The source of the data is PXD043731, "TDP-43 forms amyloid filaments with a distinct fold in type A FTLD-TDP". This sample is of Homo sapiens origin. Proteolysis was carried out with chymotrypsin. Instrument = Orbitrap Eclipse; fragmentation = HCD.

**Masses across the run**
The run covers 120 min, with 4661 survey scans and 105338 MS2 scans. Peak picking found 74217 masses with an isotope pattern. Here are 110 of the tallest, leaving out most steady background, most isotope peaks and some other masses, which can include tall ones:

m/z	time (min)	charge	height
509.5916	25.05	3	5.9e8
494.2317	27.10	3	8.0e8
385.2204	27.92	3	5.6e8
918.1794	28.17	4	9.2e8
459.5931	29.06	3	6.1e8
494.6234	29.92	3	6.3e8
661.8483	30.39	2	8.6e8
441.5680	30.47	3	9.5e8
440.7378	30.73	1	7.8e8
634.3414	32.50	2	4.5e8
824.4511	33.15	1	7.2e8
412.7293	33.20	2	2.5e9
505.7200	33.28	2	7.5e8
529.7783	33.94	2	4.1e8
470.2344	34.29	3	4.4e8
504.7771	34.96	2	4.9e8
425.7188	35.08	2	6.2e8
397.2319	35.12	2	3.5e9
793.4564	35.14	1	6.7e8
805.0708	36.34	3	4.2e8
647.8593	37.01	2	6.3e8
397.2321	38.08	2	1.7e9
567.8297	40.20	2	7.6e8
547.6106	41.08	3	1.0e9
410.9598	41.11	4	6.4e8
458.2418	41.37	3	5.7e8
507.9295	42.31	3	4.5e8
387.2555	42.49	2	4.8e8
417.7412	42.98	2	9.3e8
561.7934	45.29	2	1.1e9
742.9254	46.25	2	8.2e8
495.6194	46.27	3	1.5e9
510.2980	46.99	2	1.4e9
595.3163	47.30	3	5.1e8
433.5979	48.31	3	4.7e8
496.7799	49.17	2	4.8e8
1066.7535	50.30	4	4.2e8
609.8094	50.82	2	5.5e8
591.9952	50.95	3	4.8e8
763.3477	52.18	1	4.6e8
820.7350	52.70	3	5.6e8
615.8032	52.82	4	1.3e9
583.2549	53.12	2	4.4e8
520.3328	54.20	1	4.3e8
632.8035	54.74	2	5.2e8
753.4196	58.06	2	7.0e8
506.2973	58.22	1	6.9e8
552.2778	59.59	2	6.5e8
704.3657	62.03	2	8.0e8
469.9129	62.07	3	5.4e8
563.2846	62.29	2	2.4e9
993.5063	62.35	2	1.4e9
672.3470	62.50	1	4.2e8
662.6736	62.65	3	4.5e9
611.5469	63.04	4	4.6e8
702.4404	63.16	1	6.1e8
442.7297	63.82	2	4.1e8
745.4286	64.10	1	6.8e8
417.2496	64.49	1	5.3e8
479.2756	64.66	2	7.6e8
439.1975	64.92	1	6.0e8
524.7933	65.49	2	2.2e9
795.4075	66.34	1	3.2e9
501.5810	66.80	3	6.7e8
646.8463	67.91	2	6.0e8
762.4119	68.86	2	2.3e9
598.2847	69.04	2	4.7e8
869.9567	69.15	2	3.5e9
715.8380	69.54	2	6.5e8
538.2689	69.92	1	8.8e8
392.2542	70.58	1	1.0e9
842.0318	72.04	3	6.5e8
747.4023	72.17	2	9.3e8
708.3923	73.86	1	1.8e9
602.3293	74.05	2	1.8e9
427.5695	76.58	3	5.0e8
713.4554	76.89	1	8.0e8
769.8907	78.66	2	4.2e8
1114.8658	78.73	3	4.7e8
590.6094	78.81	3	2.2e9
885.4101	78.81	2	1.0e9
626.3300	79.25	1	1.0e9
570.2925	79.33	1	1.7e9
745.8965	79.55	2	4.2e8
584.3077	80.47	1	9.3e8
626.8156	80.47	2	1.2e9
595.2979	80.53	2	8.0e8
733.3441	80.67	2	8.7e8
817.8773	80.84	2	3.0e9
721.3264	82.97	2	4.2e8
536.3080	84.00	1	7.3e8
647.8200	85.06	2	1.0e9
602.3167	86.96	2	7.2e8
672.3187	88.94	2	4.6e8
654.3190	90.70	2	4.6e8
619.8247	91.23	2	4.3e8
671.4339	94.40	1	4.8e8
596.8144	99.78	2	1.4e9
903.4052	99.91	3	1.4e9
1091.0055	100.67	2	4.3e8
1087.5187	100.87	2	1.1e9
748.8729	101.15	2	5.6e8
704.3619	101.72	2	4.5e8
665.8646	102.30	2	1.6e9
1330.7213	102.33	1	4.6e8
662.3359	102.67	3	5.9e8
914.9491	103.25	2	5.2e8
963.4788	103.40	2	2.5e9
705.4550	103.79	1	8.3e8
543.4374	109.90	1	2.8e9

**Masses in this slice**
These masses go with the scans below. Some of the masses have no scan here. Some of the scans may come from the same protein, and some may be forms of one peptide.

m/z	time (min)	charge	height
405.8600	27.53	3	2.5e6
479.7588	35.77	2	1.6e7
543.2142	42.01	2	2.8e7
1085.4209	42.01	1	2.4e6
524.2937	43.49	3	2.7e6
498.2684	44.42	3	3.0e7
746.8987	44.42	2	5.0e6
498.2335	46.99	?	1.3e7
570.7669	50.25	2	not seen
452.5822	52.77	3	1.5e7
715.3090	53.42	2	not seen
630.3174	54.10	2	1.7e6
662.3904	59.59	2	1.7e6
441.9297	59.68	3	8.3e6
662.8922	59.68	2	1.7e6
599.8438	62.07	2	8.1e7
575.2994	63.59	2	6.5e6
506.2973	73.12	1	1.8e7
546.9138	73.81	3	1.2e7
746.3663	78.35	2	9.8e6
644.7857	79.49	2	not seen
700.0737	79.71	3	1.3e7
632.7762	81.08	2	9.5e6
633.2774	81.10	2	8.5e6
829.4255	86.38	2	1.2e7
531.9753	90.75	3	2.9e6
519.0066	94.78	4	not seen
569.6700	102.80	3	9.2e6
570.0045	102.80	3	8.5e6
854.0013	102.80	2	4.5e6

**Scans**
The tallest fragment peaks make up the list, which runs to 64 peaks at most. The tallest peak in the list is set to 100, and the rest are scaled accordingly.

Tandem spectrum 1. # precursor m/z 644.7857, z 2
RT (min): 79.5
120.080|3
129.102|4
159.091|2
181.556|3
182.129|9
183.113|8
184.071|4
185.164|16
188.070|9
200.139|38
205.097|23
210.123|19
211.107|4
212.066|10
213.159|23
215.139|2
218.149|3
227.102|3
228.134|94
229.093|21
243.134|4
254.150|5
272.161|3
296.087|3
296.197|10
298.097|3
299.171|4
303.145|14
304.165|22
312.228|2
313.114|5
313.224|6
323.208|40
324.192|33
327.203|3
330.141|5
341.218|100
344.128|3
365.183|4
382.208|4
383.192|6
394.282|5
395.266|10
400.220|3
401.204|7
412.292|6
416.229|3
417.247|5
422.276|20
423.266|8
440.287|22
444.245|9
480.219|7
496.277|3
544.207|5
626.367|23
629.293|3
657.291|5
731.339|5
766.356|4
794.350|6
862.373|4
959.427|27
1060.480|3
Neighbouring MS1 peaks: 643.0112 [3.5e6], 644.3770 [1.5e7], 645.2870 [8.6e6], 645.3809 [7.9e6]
Assignment: NNTPMDEALHF - 0.90
Source protein: Glutaminase kidney isoform, mitochondrial (GLS, O94925)
What each peak is: 120.080: F immonium; 212.066: b2-NH3+; 229.093: b2+; 303.145: y2+; 313.114: b3-NH3+; 330.141: b3+; 416.229: y3+; 480.219: y8++; 731.339: y6+; 862.373: y7+; 959.427: y8+; 1060.480: y9+

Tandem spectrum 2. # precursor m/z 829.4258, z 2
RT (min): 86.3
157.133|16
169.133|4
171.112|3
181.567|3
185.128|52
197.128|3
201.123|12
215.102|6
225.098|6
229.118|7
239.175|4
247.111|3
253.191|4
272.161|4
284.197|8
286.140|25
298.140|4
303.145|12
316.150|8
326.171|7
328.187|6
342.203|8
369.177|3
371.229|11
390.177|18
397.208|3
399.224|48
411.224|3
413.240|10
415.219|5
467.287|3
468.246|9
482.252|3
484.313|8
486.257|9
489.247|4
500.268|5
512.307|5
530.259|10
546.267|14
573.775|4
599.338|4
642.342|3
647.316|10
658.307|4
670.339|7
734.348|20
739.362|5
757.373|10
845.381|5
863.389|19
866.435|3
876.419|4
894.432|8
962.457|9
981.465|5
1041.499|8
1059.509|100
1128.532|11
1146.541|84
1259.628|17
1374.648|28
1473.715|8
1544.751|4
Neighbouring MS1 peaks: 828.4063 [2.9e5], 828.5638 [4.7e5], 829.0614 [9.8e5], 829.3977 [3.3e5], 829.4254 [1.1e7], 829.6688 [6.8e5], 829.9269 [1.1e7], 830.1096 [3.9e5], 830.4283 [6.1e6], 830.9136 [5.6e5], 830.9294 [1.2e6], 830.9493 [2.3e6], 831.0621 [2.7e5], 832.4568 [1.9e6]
Assignment: IAVDISPVESTGVSHF - 0.99
Source protein: sn-1-specific diacylglycerol lipase ABHD11 (ABHD11, Q8NFV4)
What each peak is: 157.133: a2+; 169.133: PV-CO internal; 171.112: AV internal; 185.128: b2+; 197.128: PV internal; 201.123: IS internal; 215.102: VD internal; 225.098: SH internal; 229.118: DI internal; 284.197: b3+; 286.140: AVD internal; 298.140: DIS-H2O internal; 303.145: y2+; 316.150: DIS internal; 326.171: PVE internal; 328.187: VDI internal; 371.229: a4+; 390.177: y3+; 399.224: b4+; 415.219: VDIS internal; 484.313: a5+; 489.247: y4+; 512.307: b5+; 530.259: y10++; 546.267: y5+; 573.775: y11++; 599.338: b6+; 647.316: y6+; 734.348: y7+; 845.381: y8-H2O+; 863.389: y8+; 962.457: y9+; 1041.499: y10-H2O+; 1059.509: y10+; 1128.532: y11-H2O+; 1146.541: y11+; 1259.628: y12+; 1374.648: y13+; 1473.715: y14+; 1544.751: y15+

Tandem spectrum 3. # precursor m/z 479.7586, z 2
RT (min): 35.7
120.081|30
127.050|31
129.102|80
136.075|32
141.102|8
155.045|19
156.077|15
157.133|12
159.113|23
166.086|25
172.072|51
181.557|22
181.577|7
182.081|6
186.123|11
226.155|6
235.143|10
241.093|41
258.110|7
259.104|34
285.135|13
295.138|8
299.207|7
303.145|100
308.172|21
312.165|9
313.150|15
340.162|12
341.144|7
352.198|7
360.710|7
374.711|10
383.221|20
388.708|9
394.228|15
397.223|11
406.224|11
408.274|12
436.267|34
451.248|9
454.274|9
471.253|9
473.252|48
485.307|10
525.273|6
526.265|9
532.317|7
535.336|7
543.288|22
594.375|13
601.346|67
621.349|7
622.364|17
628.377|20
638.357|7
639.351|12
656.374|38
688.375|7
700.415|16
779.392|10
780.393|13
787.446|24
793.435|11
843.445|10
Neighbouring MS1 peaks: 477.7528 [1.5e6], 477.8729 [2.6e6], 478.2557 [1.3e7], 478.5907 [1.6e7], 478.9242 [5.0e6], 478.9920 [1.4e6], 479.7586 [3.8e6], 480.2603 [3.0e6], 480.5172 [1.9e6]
Assignment: GNSVKGIHF - 0.99
Source protein: Glutaminase kidney isoform, mitochondrial (GLS, O94925)
What each peak is: 120.081: F immonium; 155.045: b2-NH3+; 166.086: y1+; 172.072: b2+; 186.123: KG internal; 241.093: b3-H2O+; 259.104: b3+; 285.135: y2-H2O+; 299.207: KGI internal; 303.145: y2+; 308.172: GIH internal; 340.162: b4-H2O+; 341.144: b4-NH3+; 388.708: b8-NH3++; 394.228: y7++; 397.223: b8++; 436.267: KGIH internal; 451.248: y8++; 473.252: y4+; 525.273: b6-H2O+; 526.265: b6-NH3+; 543.288: b6+; 601.346: y5+; 628.377: a7+; 638.357: b7-H2O+; 639.351: b7-NH3+; 656.374: b7+; 700.415: y6+; 787.446: y7+; 793.435: b8+

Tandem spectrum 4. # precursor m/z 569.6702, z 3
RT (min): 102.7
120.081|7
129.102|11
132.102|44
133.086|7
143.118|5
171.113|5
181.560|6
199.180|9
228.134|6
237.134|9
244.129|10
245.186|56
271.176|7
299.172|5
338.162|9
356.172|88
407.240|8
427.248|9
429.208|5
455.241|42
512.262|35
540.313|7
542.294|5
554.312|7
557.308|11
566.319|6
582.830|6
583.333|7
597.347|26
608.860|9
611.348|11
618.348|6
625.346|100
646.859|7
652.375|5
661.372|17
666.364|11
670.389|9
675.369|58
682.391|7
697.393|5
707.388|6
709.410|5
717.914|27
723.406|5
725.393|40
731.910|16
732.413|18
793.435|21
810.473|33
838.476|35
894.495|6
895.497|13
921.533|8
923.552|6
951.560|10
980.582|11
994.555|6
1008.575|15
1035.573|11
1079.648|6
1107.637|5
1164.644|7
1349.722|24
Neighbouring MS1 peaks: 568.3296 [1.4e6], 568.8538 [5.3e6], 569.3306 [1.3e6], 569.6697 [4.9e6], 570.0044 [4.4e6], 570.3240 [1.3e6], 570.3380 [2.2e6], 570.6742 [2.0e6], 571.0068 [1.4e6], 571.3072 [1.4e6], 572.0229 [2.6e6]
Assignment: AFHVGLPAKSGVAGGILL - 0.99
Source protein: Glutaminase kidney isoform, mitochondrial (GLS, O94925)
What each peak is: 120.081: F immonium; 132.102: y1+; 143.118: GL-CO internal; 171.113: GL internal; 228.134: GVA internal; 237.134: HV internal; 244.129: SGV internal; 245.186: y2+; 299.172: AGGI internal; 338.162: b3-H2O+; 356.172: b3+; 407.240: HVGL internal; 427.248: a4+; 455.241: b4+; 512.262: b5+; 540.313: PAKSGV internal; 582.830: b12++; 583.333: b12++ M+1; 597.347: a6+; 618.348: b13++; 625.346: b6+; 646.859: b14++; 666.364: b15-H2O++; 675.369: b15++; 723.406: b16-NH3++; 731.910: b16++; 732.413: b16++ M+1; 793.435: b8+; 921.533: b9+; 1164.644: b12+; 1349.722: b15+

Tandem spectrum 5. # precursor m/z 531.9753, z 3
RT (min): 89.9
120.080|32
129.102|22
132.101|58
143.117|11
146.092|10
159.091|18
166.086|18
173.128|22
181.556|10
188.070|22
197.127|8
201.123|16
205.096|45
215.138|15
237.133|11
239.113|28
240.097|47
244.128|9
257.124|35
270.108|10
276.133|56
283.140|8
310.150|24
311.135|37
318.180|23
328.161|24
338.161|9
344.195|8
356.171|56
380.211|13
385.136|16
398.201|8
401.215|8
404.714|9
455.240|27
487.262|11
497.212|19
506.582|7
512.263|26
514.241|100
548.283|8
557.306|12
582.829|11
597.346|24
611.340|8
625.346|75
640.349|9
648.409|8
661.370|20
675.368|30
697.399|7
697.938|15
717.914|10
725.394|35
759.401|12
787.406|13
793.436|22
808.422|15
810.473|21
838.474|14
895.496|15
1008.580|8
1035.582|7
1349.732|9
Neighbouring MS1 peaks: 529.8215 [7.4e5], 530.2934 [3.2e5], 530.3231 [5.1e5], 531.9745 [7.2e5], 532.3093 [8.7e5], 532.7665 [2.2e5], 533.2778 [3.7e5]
Against scan 4, the neutral mass is about 113.08 Da lighter. Shared peaks include that scan's b4+, b5+, b6+, b8+, b12++, b15+, b15++ and y1+.
Assignment: AFHVGLPAKSGVAGGIL - 0.99
Source protein: Glutaminase kidney isoform, mitochondrial (GLS, O94925)
What each peak is: 120.080: F immonium; 132.101: y1+; 244.128: SGV internal; 338.161: b3-H2O+; 344.195: AKSG internal; 356.171: b3+; 455.240: b4+; 512.263: b5+; 582.829: b12++; 597.346: a6+; 625.346: b6+; 675.368: b15++; 793.436: b8+; 1349.732: b15+

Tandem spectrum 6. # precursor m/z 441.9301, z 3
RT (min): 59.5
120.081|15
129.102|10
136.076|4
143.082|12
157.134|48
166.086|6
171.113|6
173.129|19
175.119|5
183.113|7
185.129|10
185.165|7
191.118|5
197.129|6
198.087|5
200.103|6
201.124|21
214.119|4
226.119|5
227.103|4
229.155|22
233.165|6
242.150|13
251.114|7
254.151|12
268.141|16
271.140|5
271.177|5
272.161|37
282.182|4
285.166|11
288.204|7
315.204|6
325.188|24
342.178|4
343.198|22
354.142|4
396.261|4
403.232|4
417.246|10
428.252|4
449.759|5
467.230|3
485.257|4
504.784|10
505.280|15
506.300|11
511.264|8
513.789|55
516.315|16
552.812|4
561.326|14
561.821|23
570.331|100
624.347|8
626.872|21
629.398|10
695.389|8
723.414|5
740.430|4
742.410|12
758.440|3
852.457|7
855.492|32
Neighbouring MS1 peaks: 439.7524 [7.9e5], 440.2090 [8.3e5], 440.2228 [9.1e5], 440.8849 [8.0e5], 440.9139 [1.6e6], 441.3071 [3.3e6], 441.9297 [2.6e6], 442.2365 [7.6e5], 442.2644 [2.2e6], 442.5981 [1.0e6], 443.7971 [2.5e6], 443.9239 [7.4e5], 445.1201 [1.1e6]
Assignment: ALQRPELVERL - 0.99
Source protein: sn-1-specific diacylglycerol lipase ABHD11 (ABHD11, Q8NFV4)
What each peak is: 157.134: a2+; 185.129: b2+; 227.103: PE internal; 242.150: LQ internal; 271.177: y2-NH3+; 285.166: QR internal; 288.204: y2+; 315.204: y5++; 417.246: y3+; 428.252: y7++; 506.300: y8++; 511.264: QRPE internal; 516.315: y4+; 561.326: y9-H2O++; 561.821: y9-NH3++; 570.331: y9++; 626.872: y10++; 629.398: y5+; 695.389: b6+; 740.430: y6-H2O+; 758.440: y6+; 855.492: y7+

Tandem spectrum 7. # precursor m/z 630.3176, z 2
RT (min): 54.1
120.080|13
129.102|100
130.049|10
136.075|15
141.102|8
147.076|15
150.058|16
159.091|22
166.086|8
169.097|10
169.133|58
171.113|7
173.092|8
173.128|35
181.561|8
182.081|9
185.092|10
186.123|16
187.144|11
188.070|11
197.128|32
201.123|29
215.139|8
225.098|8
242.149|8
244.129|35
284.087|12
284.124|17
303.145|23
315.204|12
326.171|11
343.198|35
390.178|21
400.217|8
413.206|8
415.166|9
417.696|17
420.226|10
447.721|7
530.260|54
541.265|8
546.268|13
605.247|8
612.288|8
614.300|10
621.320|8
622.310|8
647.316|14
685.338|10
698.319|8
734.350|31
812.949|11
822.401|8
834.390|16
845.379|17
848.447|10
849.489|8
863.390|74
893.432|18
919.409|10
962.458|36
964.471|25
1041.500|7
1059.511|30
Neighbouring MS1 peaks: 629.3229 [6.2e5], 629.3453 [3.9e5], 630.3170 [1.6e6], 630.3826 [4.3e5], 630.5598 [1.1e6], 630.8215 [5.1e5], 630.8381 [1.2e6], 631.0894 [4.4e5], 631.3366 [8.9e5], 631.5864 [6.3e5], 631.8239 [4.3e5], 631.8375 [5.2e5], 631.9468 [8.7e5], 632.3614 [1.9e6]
Compared with scan 2, the neutral mass is about 398.22 Da lighter. Shared peaks include that scan's y3+, y5+, y6+, y7+, y8+, y9+, y10+ and y10++. Shifted by that mass: that scan's b6+ to 201.123 (b2+ here).
Assignment: ISPVESTGVSHF - 0.99
Source protein: sn-1-specific diacylglycerol lipase ABHD11 (ABHD11, Q8NFV4)
What each peak is: 120.080: F immonium; 166.086: y1+; 173.128: a2+; 201.123: b2+; 244.129: GVS internal; 303.145: y2+; 326.171: PVE internal; 390.178: y3+; 413.206: SPVE internal; 530.260: y10++; 546.268: y5+; 647.316: y6+; 734.350: y7+; 845.379: y8-H2O+; 863.390: y8+; 962.458: y9+; 1041.500: y10-H2O+; 1059.511: y10+

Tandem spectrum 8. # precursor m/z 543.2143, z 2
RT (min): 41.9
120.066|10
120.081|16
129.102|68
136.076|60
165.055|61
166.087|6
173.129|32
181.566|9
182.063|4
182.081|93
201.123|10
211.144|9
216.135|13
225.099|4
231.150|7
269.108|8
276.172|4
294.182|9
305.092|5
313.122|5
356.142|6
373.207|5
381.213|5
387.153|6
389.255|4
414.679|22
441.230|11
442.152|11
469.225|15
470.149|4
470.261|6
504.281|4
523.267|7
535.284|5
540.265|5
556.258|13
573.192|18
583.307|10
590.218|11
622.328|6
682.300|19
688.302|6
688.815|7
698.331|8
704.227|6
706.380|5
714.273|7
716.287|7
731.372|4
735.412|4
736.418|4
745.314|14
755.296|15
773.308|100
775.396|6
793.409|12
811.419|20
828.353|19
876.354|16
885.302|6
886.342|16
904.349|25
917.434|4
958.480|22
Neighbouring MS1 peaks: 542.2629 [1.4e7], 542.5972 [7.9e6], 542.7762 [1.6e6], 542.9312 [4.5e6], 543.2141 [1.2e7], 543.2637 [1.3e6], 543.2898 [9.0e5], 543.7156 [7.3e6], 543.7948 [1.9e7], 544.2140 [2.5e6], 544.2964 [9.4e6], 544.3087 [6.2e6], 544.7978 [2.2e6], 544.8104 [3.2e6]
Assignment: SLMHSC[Carbamidomethyl]GMY - 0.99
Source protein: Glutaminase kidney isoform, mitochondrial (GLS, O94925) (or a close relative)
What each peak is: 136.076: Y immonium; 173.129: a2+; 182.081: y1+; 201.123: b2+; 225.099: HS internal; 269.108: MH internal; 305.092: SC[Carbamidomethyl]G internal; 313.122: y2+; 356.142: MHS internal; 441.230: a4+; 442.152: HSC[Carbamidomethyl]G internal; 469.225: b4+; 556.258: b5+; 716.287: b6+; 745.314: a7+; 755.296: b7-H2O+; 773.308: b7+; 876.354: a8+; 885.302: y7+; 886.342: b8-H2O+; 904.349: b8+
Looks chimeric with: KFIDTTSKF (2+, m/z 543.80): 166.087: y1+; 276.172: b2+; 294.182: y2+; 381.213: y3+; 389.255: b3+; 504.281: b4+; 583.307: y5+; 706.380: b6+; 793.409: b7+; 811.419: y7+

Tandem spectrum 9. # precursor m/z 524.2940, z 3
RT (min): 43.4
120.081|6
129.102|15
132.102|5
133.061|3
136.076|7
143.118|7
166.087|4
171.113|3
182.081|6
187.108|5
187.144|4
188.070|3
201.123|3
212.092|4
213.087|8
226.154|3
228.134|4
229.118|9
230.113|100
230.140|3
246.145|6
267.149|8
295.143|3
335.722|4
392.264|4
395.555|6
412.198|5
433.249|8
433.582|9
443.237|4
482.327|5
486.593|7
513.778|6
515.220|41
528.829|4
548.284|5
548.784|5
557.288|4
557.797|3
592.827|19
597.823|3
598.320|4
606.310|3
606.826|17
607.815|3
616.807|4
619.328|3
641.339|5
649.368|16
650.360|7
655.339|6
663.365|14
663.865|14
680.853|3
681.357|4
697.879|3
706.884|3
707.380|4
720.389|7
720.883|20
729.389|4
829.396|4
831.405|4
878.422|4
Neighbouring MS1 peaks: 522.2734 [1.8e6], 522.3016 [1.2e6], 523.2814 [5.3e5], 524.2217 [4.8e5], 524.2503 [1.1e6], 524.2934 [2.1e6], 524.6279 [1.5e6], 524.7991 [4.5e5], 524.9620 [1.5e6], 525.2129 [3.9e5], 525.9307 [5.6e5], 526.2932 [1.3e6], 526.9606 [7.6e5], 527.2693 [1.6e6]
Assignment: REGGDQRVKSVINL - 0.90
Source protein: Glutaminase kidney isoform, mitochondrial (GLS, O94925)
What each peak is: 132.102: y1+; 228.134: y2-H2O+; 229.118: y2-NH3+; 246.145: y2+; 513.778: b9++; 515.220: b5+; 528.829: y9++; 548.284: b10-H2O++; 548.784: b10-H2O++ M+1; 557.288: b10++; 597.823: b11-H2O++; 598.320: b11-H2O++ M+1; 606.826: b11++; 663.365: b12++; 663.865: b12++ M+1; 720.389: b13++

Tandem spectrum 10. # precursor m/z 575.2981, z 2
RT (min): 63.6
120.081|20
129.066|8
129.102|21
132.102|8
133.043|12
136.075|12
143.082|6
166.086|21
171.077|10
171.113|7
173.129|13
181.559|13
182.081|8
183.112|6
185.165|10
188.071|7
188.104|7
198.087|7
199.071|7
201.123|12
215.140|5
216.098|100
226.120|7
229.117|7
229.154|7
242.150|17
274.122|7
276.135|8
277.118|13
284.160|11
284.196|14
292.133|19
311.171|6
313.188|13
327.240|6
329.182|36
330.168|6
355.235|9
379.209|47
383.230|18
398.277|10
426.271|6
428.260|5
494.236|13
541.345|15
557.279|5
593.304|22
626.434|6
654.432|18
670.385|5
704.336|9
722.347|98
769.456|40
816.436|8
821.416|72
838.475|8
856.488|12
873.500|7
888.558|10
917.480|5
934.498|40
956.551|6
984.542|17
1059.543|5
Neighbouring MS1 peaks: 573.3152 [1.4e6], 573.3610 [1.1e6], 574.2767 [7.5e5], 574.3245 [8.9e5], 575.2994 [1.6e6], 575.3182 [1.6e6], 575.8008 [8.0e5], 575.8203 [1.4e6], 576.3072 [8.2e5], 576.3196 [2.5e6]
Assignment: TNLVEVDGRF - 0.99
Source protein: sn-1-specific diacylglycerol lipase ABHD11 (ABHD11, Q8NFV4)
What each peak is: 120.081: F immonium; 166.086: y1+; 188.104: a2+; 198.087: b2-H2O+; 199.071: b2-NH3+; 201.123: VE-CO internal; 216.098: b2+; 229.117: VE internal; 311.171: b3-H2O+; 329.182: b3+; 379.209: y3+; 494.236: y4+; 593.304: y5+; 704.336: y6-H2O+; 722.347: y6+; 821.416: y7+; 917.480: y8-NH3+; 934.498: y8+

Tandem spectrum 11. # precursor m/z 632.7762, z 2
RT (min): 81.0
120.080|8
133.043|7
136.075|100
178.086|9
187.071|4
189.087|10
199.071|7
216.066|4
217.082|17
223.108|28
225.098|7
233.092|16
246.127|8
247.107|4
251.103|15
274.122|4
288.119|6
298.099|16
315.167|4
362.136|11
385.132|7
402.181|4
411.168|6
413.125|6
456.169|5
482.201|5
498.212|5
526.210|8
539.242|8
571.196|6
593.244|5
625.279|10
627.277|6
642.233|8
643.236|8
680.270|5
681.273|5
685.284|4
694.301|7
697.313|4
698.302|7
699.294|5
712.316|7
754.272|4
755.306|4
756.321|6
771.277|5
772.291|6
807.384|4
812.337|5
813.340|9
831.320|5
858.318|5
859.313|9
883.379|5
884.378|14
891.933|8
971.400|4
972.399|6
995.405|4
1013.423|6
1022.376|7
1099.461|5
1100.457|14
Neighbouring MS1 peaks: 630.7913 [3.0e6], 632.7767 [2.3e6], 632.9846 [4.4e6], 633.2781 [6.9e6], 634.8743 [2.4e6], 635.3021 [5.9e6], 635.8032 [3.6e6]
Assignment: C[Carbamidomethyl]HDLVSLC[Carbamidomethyl]NF - 0.99
Source protein: Glutaminase kidney isoform, mitochondrial (GLS, O94925)
What each peak is: 120.080: F immonium; 133.043: a1+; 298.099: b2+; 385.132: a3+; 413.125: b3+; 498.212: a4+; 526.210: b4+; 625.279: b5+; 694.301: b6-H2O+; 712.316: b6+; 807.384: b7-H2O+; 1099.461: b9+

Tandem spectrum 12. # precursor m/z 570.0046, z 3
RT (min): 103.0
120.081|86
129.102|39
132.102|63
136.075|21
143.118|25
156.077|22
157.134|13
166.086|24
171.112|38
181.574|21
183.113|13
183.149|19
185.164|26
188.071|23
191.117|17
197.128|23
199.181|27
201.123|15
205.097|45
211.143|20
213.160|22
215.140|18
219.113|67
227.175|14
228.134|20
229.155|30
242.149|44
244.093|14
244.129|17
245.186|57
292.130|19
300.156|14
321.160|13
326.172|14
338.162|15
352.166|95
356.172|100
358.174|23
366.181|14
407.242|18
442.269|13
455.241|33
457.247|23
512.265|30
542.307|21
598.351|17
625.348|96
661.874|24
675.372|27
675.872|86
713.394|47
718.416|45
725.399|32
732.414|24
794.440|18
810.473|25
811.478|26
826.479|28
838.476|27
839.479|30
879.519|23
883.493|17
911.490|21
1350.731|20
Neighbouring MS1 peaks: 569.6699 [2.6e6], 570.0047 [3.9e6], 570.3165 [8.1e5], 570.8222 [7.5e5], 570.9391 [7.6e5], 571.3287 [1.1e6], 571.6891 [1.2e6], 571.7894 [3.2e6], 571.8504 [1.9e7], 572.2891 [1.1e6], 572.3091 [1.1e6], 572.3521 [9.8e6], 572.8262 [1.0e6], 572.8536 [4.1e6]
Assignment: AFHVGLPAKSGVAGGILL isolated at M+1 - 0.90
Source protein: Glutaminase kidney isoform, mitochondrial (GLS, O94925)
What each peak is: 120.081: F immonium; 132.102: y1+; 191.117: a2+; 219.113: b2+; 227.175: y2-H2O+; 228.134: GVA internal; 244.129: SGV internal; 245.186: y2+; 338.162: b3-H2O+; 356.172: b3+; 407.242: HVGL internal; 455.241: b4+; 512.265: b5+; 625.348: b6+; 675.372: b15++; 675.872: b15++ M+1

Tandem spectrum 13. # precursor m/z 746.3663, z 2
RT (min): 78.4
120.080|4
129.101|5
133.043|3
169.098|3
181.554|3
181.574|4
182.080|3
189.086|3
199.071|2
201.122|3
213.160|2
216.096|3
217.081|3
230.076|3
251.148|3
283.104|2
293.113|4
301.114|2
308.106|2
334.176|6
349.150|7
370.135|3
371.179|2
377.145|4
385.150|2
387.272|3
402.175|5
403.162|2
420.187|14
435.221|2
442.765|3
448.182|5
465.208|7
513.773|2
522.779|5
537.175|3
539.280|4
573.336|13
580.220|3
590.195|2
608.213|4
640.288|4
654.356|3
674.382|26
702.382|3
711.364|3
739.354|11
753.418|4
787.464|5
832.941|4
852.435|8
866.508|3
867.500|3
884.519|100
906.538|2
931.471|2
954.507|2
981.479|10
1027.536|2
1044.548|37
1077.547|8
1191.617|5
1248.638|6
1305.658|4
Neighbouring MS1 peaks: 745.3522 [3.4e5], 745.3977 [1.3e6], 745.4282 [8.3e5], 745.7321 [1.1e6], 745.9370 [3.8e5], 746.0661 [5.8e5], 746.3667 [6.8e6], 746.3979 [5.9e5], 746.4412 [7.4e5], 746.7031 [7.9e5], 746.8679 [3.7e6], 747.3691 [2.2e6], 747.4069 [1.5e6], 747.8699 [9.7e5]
Assignment: AN[Deamidated]GGFC[Carbamidomethyl]PITGERVL - 0.98
Source protein: Glutaminase kidney isoform, mitochondrial (GLS, O94925)
What each peak is: 120.080: F immonium; 133.043: C(cam) immonium; 213.160: y2-H2O+; 216.096: a3+; 230.076: N[Deamidated]GG internal; 283.104: b4-H2O+; 301.114: b4+; 308.106: FC[Carbamidomethyl] internal; 377.145: N[Deamidated]GGF internal; 387.272: y3+; 420.187: a5+; 442.765: y8++; 448.182: b5+; 513.773: y9-H2O++; 522.779: y9++; 573.336: y5+; 580.220: a6+; 608.213: b6+; 654.356: PITGER internal; 674.382: y6+; 787.464: y7+; 866.508: y8-H2O+; 867.500: y8-NH3+; 884.519: y8+; 1044.548: y9+; 1191.617: y10+; 1248.638: y11+; 1305.658: y12+

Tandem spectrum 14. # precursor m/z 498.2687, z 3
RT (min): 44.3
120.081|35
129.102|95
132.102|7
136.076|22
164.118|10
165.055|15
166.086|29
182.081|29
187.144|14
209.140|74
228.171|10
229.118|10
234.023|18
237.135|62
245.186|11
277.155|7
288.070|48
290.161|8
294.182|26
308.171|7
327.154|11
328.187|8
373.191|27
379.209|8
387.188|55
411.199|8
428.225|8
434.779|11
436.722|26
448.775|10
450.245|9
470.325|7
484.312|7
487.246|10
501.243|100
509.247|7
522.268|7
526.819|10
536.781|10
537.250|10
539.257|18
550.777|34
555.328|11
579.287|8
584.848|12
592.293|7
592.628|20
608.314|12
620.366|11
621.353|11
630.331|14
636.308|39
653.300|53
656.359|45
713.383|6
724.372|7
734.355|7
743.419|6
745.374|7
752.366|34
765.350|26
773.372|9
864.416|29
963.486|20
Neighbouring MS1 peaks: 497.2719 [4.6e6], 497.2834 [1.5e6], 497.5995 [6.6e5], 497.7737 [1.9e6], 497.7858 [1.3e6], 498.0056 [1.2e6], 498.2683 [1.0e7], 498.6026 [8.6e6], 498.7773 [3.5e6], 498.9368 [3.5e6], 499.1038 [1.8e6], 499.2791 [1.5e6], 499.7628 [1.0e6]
Assignment: HVAAAEGHVEVVKF - 0.99
Source protein: Glutaminase kidney isoform, mitochondrial (GLS, O94925)
What each peak is: 120.081: F immonium; 166.086: y1+; 209.140: a2+; 228.171: VK internal; 229.118: VE internal; 237.135: b2+; 277.155: y2-NH3+; 290.161: b3-H2O+; 294.182: y2+; 308.171: b3+; 328.187: VEV internal; 379.209: b4+; 387.188: b8++; 436.722: b9++; 450.245: b5+; 501.243: b10++; 550.777: b11++; 579.287: b6+; 608.314: a7+; 636.308: b7+; 745.374: a8+; 773.372: b8+

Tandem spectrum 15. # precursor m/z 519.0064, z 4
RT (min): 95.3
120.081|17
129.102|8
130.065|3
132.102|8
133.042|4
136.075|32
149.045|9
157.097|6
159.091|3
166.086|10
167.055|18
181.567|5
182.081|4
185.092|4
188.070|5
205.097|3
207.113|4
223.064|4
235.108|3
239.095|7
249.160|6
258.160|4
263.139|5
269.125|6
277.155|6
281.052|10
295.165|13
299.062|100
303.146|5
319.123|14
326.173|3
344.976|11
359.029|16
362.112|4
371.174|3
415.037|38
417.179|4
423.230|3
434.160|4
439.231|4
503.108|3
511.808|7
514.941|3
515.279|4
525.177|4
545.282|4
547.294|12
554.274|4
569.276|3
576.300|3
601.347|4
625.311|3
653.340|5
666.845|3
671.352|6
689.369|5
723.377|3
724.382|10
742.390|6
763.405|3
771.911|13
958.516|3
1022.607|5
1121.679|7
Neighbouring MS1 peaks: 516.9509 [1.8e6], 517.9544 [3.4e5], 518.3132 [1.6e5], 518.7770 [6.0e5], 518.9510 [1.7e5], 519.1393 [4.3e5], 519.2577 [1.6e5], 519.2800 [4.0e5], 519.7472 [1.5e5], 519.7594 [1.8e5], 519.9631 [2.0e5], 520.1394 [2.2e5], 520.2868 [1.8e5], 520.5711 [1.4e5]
Relative to scan 3, the neutral mass is about 1114.49 Da heavier. The peaks in common include that scan's y1+, y2+ and y5+.
Assignment: C[Carbamidomethyl]WSPPLDKMGNSVKGIHF - 0.99
Source protein: Glutaminase kidney isoform, mitochondrial (GLS, O94925)
What each peak is: 120.081: F immonium; 133.042: a1+; 159.091: W immonium; 166.086: y1+; 303.146: y2+; 319.123: a2+; 514.941: y14+++; 515.279: y14+++ M+1; 545.282: y10++; 547.294: y15+++; 576.300: y16+++; 601.347: y5+; 666.845: y12++; 723.377: y13++; 763.405: y14-NH3++; 771.911: y14++; 958.516: y9+

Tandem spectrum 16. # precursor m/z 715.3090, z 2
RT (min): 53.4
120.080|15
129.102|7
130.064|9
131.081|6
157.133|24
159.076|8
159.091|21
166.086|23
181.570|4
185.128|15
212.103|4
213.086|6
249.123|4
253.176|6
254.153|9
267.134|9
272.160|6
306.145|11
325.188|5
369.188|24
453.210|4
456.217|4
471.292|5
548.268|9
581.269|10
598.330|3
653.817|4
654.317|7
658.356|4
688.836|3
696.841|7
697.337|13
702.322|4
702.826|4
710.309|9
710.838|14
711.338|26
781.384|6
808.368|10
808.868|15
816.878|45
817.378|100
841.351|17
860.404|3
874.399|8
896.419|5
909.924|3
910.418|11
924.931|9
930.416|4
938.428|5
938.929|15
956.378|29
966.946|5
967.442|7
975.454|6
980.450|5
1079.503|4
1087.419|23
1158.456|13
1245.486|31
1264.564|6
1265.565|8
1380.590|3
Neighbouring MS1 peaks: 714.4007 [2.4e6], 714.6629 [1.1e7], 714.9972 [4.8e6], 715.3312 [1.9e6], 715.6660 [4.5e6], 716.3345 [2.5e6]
Assignment: ALSAMDMEQRDY - 0.99
Source protein: Glutaminase kidney isoform, mitochondrial (GLS, O94925)
What each peak is: 157.133: a2+; 185.128: b2+; 254.153: b3-H2O+; 272.160: b3+; 325.188: b4-H2O+; 453.210: y3+; 581.269: y4+; 710.309: y5+; 841.351: y6+; 956.378: y7+; 1087.419: y8+; 1158.456: y9+; 1245.486: y10+

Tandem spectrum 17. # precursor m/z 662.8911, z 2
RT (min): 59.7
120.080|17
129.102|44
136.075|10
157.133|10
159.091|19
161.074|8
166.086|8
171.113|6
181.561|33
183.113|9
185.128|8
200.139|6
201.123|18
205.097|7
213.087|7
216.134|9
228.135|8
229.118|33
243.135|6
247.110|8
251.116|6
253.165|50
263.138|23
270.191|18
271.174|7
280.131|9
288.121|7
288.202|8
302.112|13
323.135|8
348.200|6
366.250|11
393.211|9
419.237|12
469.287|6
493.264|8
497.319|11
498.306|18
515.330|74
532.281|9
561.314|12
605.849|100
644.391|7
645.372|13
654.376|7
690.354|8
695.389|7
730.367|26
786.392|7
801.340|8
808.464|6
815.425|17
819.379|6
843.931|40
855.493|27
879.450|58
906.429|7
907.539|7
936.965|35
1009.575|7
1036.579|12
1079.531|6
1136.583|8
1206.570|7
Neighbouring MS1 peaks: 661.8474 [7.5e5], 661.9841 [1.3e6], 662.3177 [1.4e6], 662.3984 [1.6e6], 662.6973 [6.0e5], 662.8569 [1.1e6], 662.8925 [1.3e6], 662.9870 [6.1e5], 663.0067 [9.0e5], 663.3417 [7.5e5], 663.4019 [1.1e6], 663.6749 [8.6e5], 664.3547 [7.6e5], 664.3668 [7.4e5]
Assignment: ALQRPELVERL isolated at M+1 - 0.85 or other - 0.15
Source protein: sn-1-specific diacylglycerol lipase ABHD11 (ABHD11, Q8NFV4)
What each peak is: 157.133: a2+; 185.128: b2+; 270.191: y2-H2O+; 271.174: y2-NH3+; 288.202: y2+; 348.200: b6++; 469.287: b4+; 498.306: y4-H2O+; 561.314: y9-H2O++; 695.389: b6+; 808.464: b7+; 855.493: y7+; 907.539: b8+; 1036.579: b9+

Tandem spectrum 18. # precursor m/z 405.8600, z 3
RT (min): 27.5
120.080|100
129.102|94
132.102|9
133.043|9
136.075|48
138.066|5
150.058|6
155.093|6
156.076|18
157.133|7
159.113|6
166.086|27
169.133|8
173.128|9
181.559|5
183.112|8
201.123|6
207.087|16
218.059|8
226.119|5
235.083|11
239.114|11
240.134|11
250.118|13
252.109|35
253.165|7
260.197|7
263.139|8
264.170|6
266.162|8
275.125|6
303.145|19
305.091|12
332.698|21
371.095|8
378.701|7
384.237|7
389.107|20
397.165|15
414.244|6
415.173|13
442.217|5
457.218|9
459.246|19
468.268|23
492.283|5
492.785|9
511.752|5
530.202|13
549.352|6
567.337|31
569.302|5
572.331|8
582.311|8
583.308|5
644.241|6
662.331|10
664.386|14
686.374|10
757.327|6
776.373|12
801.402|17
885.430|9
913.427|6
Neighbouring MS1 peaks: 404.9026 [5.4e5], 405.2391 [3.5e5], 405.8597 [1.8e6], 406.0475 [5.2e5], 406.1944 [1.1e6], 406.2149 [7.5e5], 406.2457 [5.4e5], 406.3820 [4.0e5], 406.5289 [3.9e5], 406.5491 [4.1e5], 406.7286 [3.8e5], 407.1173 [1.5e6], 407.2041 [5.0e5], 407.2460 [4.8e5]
Assignment: HNYDNLRHF - 0.99
Source protein: Glutaminase kidney isoform, mitochondrial (GLS, O94925)
What each peak is: 120.080: F immonium; 136.075: Y immonium; 166.086: y1+; 235.083: b2-NH3+; 252.109: b2+; 303.145: y2+; 384.237: NLR internal; 397.165: b3-H2O+; 415.173: b3+; 442.217: y3-NH3+; 457.218: b7++; 459.246: y3+; 530.202: b4+; 572.331: y4+; 644.241: b5+; 686.374: y5+; 757.327: b6+; 801.402: y6+; 885.430: a7+; 913.427: b7+

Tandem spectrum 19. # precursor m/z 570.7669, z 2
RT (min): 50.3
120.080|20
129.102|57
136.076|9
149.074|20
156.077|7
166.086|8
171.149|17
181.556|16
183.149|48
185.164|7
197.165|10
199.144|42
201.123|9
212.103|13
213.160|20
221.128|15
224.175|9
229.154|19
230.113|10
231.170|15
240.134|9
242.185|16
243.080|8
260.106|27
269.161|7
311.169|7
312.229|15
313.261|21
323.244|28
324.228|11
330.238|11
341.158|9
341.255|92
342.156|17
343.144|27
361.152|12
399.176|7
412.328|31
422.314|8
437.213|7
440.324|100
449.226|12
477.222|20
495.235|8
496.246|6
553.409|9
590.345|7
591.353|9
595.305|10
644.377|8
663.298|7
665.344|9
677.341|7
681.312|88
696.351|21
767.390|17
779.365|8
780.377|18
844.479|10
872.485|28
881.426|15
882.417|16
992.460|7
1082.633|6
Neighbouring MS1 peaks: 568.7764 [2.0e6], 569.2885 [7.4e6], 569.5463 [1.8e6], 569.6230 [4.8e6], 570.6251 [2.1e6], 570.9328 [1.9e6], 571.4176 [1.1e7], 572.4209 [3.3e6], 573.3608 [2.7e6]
Assignment: MQTVPNAGHW - 0.99
Source protein: sn-1-specific diacylglycerol lipase ABHD11 (ABHD11, Q8NFV4)
What each peak is: 243.080: b2-NH3+; 260.106: b2+; 311.169: VPN internal; 341.158: y6++; 342.156: y2+; 343.144: b3-H2O+; 361.152: b3+; 399.176: y3+; 477.222: PNAGH internal; 496.246: y9-H2O++; 681.312: y6+; 780.377: y7+; 881.426: y8+; 992.460: y9-NH3+

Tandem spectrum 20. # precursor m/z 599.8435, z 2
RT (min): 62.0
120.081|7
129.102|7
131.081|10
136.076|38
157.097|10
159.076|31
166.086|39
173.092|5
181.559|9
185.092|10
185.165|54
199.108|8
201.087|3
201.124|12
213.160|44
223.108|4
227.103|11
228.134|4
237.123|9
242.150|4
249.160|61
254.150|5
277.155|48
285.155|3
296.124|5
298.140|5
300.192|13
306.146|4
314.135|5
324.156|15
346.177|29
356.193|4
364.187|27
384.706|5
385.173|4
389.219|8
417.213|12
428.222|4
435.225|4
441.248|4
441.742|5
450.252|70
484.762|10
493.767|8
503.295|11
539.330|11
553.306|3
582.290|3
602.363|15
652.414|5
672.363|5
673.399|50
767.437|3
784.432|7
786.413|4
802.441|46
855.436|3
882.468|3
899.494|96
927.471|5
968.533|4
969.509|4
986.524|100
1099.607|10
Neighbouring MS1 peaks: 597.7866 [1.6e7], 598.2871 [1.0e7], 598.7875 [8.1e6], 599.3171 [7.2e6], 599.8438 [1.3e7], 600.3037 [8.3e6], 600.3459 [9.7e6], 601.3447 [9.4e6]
Assignment: VLSPEAVRNTL - 0.99
Source protein: Glutaminase kidney isoform, mitochondrial (GLS, O94925)
What each peak is: 157.097: SP-CO internal; 173.092: EA-CO internal; 185.092: SP internal; 185.165: a2+; 199.108: PE-CO internal; 201.087: EA internal; 201.124: LS internal; 213.160: b2+; 227.103: PE internal; 296.124: SPE-H2O internal; 298.140: PEA internal; 300.192: b3+; 314.135: SPE internal; 385.173: SPEA internal; 441.248: y8-H2O++; 441.742: y8-NH3++; 450.252: y8++; 484.762: y9-H2O++; 493.767: y9++; 503.295: y4+; 553.306: PEAVR internal; 602.363: y5+; 673.399: y6+; 784.432: y7-H2O+; 802.441: y7+; 882.468: y8-NH3+; 899.494: y8+; 969.509: y9-NH3+; 986.524: y9+; 1099.607: y10+

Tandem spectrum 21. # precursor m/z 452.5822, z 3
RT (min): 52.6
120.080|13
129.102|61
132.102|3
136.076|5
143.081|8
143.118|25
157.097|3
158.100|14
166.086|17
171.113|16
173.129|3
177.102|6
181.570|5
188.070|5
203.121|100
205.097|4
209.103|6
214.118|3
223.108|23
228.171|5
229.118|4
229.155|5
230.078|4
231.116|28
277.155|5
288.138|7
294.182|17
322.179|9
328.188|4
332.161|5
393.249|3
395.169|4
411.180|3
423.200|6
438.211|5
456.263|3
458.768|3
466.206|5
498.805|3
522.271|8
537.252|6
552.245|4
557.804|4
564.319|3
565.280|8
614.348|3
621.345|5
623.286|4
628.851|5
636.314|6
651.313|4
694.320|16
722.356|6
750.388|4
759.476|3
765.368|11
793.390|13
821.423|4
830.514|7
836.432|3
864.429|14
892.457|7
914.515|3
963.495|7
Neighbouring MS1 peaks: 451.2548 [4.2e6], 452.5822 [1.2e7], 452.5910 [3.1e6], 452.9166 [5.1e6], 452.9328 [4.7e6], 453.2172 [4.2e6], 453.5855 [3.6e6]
Compared with scan 14, this peptide measures about 137.06 Da lighter. The peaks in common include scan 14's y1+ and y2+. Shifted by that mass: scan 14's b3+ to 171.113 (b2+ here), b8+ to 636.314 (b7+ here).
Assignment: VAAAEGHVEVVKF - 0.99
Source protein: Glutaminase kidney isoform, mitochondrial (GLS, O94925)
What each peak is: 120.080: F immonium; 143.118: a2+; 166.086: y1+; 171.113: b2+; 214.118: AAA internal; 277.155: y2-NH3+; 294.182: y2+; 328.188: VEV internal; 393.249: y3+; 395.169: AEGH internal; 423.200: EGHV internal; 522.271: y9++; 557.804: y10++; 636.314: b7+; 836.432: a9+; 864.429: b9+; 914.515: y8+; 963.495: b10+

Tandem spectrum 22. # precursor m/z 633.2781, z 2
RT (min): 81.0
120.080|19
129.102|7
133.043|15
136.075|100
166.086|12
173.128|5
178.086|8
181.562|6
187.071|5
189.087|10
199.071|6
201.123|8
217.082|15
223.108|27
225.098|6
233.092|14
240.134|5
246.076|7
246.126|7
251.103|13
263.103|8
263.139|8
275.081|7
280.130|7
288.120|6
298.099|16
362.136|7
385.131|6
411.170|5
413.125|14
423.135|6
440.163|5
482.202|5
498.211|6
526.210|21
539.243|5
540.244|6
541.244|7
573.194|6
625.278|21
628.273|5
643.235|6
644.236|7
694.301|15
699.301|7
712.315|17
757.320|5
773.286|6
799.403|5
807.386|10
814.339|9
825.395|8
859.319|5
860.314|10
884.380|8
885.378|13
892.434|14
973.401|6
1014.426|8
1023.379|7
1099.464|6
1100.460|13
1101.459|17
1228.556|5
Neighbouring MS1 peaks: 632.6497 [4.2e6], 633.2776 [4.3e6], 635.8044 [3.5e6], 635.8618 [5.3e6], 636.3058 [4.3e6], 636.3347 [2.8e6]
Assignment: C[Carbamidomethyl]HDLVSLC[Carbamidomethyl]NF isolated at M+1 - 0.99
Source protein: Glutaminase kidney isoform, mitochondrial (GLS, O94925)
What each peak is: 120.080: F immonium; 133.043: a1+; 166.086: y1+; 263.103: y2-NH3+; 280.130: y2+; 298.099: b2+; 385.131: a3+; 413.125: b3+; 423.135: y3-NH3+; 440.163: y3+; 498.211: a4+; 526.210: b4+; 625.278: b5+; 694.301: b6-H2O+; 712.315: b6+; 807.386: b7-H2O+; 825.395: b7+; 1099.464: b9+; 1100.460: b9+ M+1; 1101.459: b9+ M+2

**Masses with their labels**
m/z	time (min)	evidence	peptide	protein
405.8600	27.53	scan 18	HNYDNLRHF	GLS
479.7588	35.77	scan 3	GNSVKGIHF	GLS
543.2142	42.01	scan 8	SLMHSC[Carbamidomethyl]GMY	GLS (or a close relative)
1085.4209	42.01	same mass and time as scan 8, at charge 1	SLMHSC[Carbamidomethyl]GMY	GLS (or a close relative)
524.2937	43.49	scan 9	REGGDQRVKSVINL	GLS
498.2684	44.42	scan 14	HVAAAEGHVEVVKF	GLS
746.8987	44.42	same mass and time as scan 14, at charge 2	HVAAAEGHVEVVKF	GLS
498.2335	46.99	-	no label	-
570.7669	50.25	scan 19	MQTVPNAGHW	ABHD11
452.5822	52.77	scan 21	VAAAEGHVEVVKF	GLS
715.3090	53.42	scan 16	ALSAMDMEQRDY	GLS
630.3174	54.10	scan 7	ISPVESTGVSHF	ABHD11
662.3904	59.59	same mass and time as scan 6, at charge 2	ALQRPELVERL	ABHD11
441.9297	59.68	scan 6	ALQRPELVERL	ABHD11
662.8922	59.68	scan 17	ALQRPELVERL isolated at M+1	ABHD11
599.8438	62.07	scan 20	VLSPEAVRNTL	GLS
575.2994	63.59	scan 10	TNLVEVDGRF	ABHD11
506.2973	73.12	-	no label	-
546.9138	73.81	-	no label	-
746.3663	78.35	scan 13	AN[Deamidated]GGFC[Carbamidomethyl]PITGERVL	GLS
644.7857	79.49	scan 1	NNTPMDEALHF	GLS
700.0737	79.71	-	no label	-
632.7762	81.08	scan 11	C[Carbamidomethyl]HDLVSLC[Carbamidomethyl]NF	GLS
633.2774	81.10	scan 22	C[Carbamidomethyl]HDLVSLC[Carbamidomethyl]NF isolated at M+1	GLS
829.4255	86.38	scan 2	IAVDISPVESTGVSHF	ABHD11
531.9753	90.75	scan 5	AFHVGLPAKSGVAGGIL	GLS
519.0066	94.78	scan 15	C[Carbamidomethyl]WSPPLDKMGNSVKGIHF	GLS
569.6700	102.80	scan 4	AFHVGLPAKSGVAGGILL	GLS
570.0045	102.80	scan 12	AFHVGLPAKSGVAGGILL isolated at M+1	GLS
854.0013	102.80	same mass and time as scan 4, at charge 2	AFHVGLPAKSGVAGGILL	GLS

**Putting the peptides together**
- Scans 1, 3, 4, 5, 8, 9, 11, 12, 13, 14, 15, 16, 18, 20, 21 and 22: 14 peptides of Glutaminase kidney isoform, mitochondrial (GLS, O94925). These scans cover residues 435-466, 473-490, 500-536, 544-557, 573-584, 591-604 and 620-630 of its 669 residues. 1 of the peptides could also come from a close relative.
- Scans 2, 6, 7, 10, 17 and 19: 5 peptides of sn-1-specific diacylglycerol lipase ABHD11 (ABHD11, Q8NFV4). These scans cover residues 142-168, 212-221 and 279-288 of its 306 residues.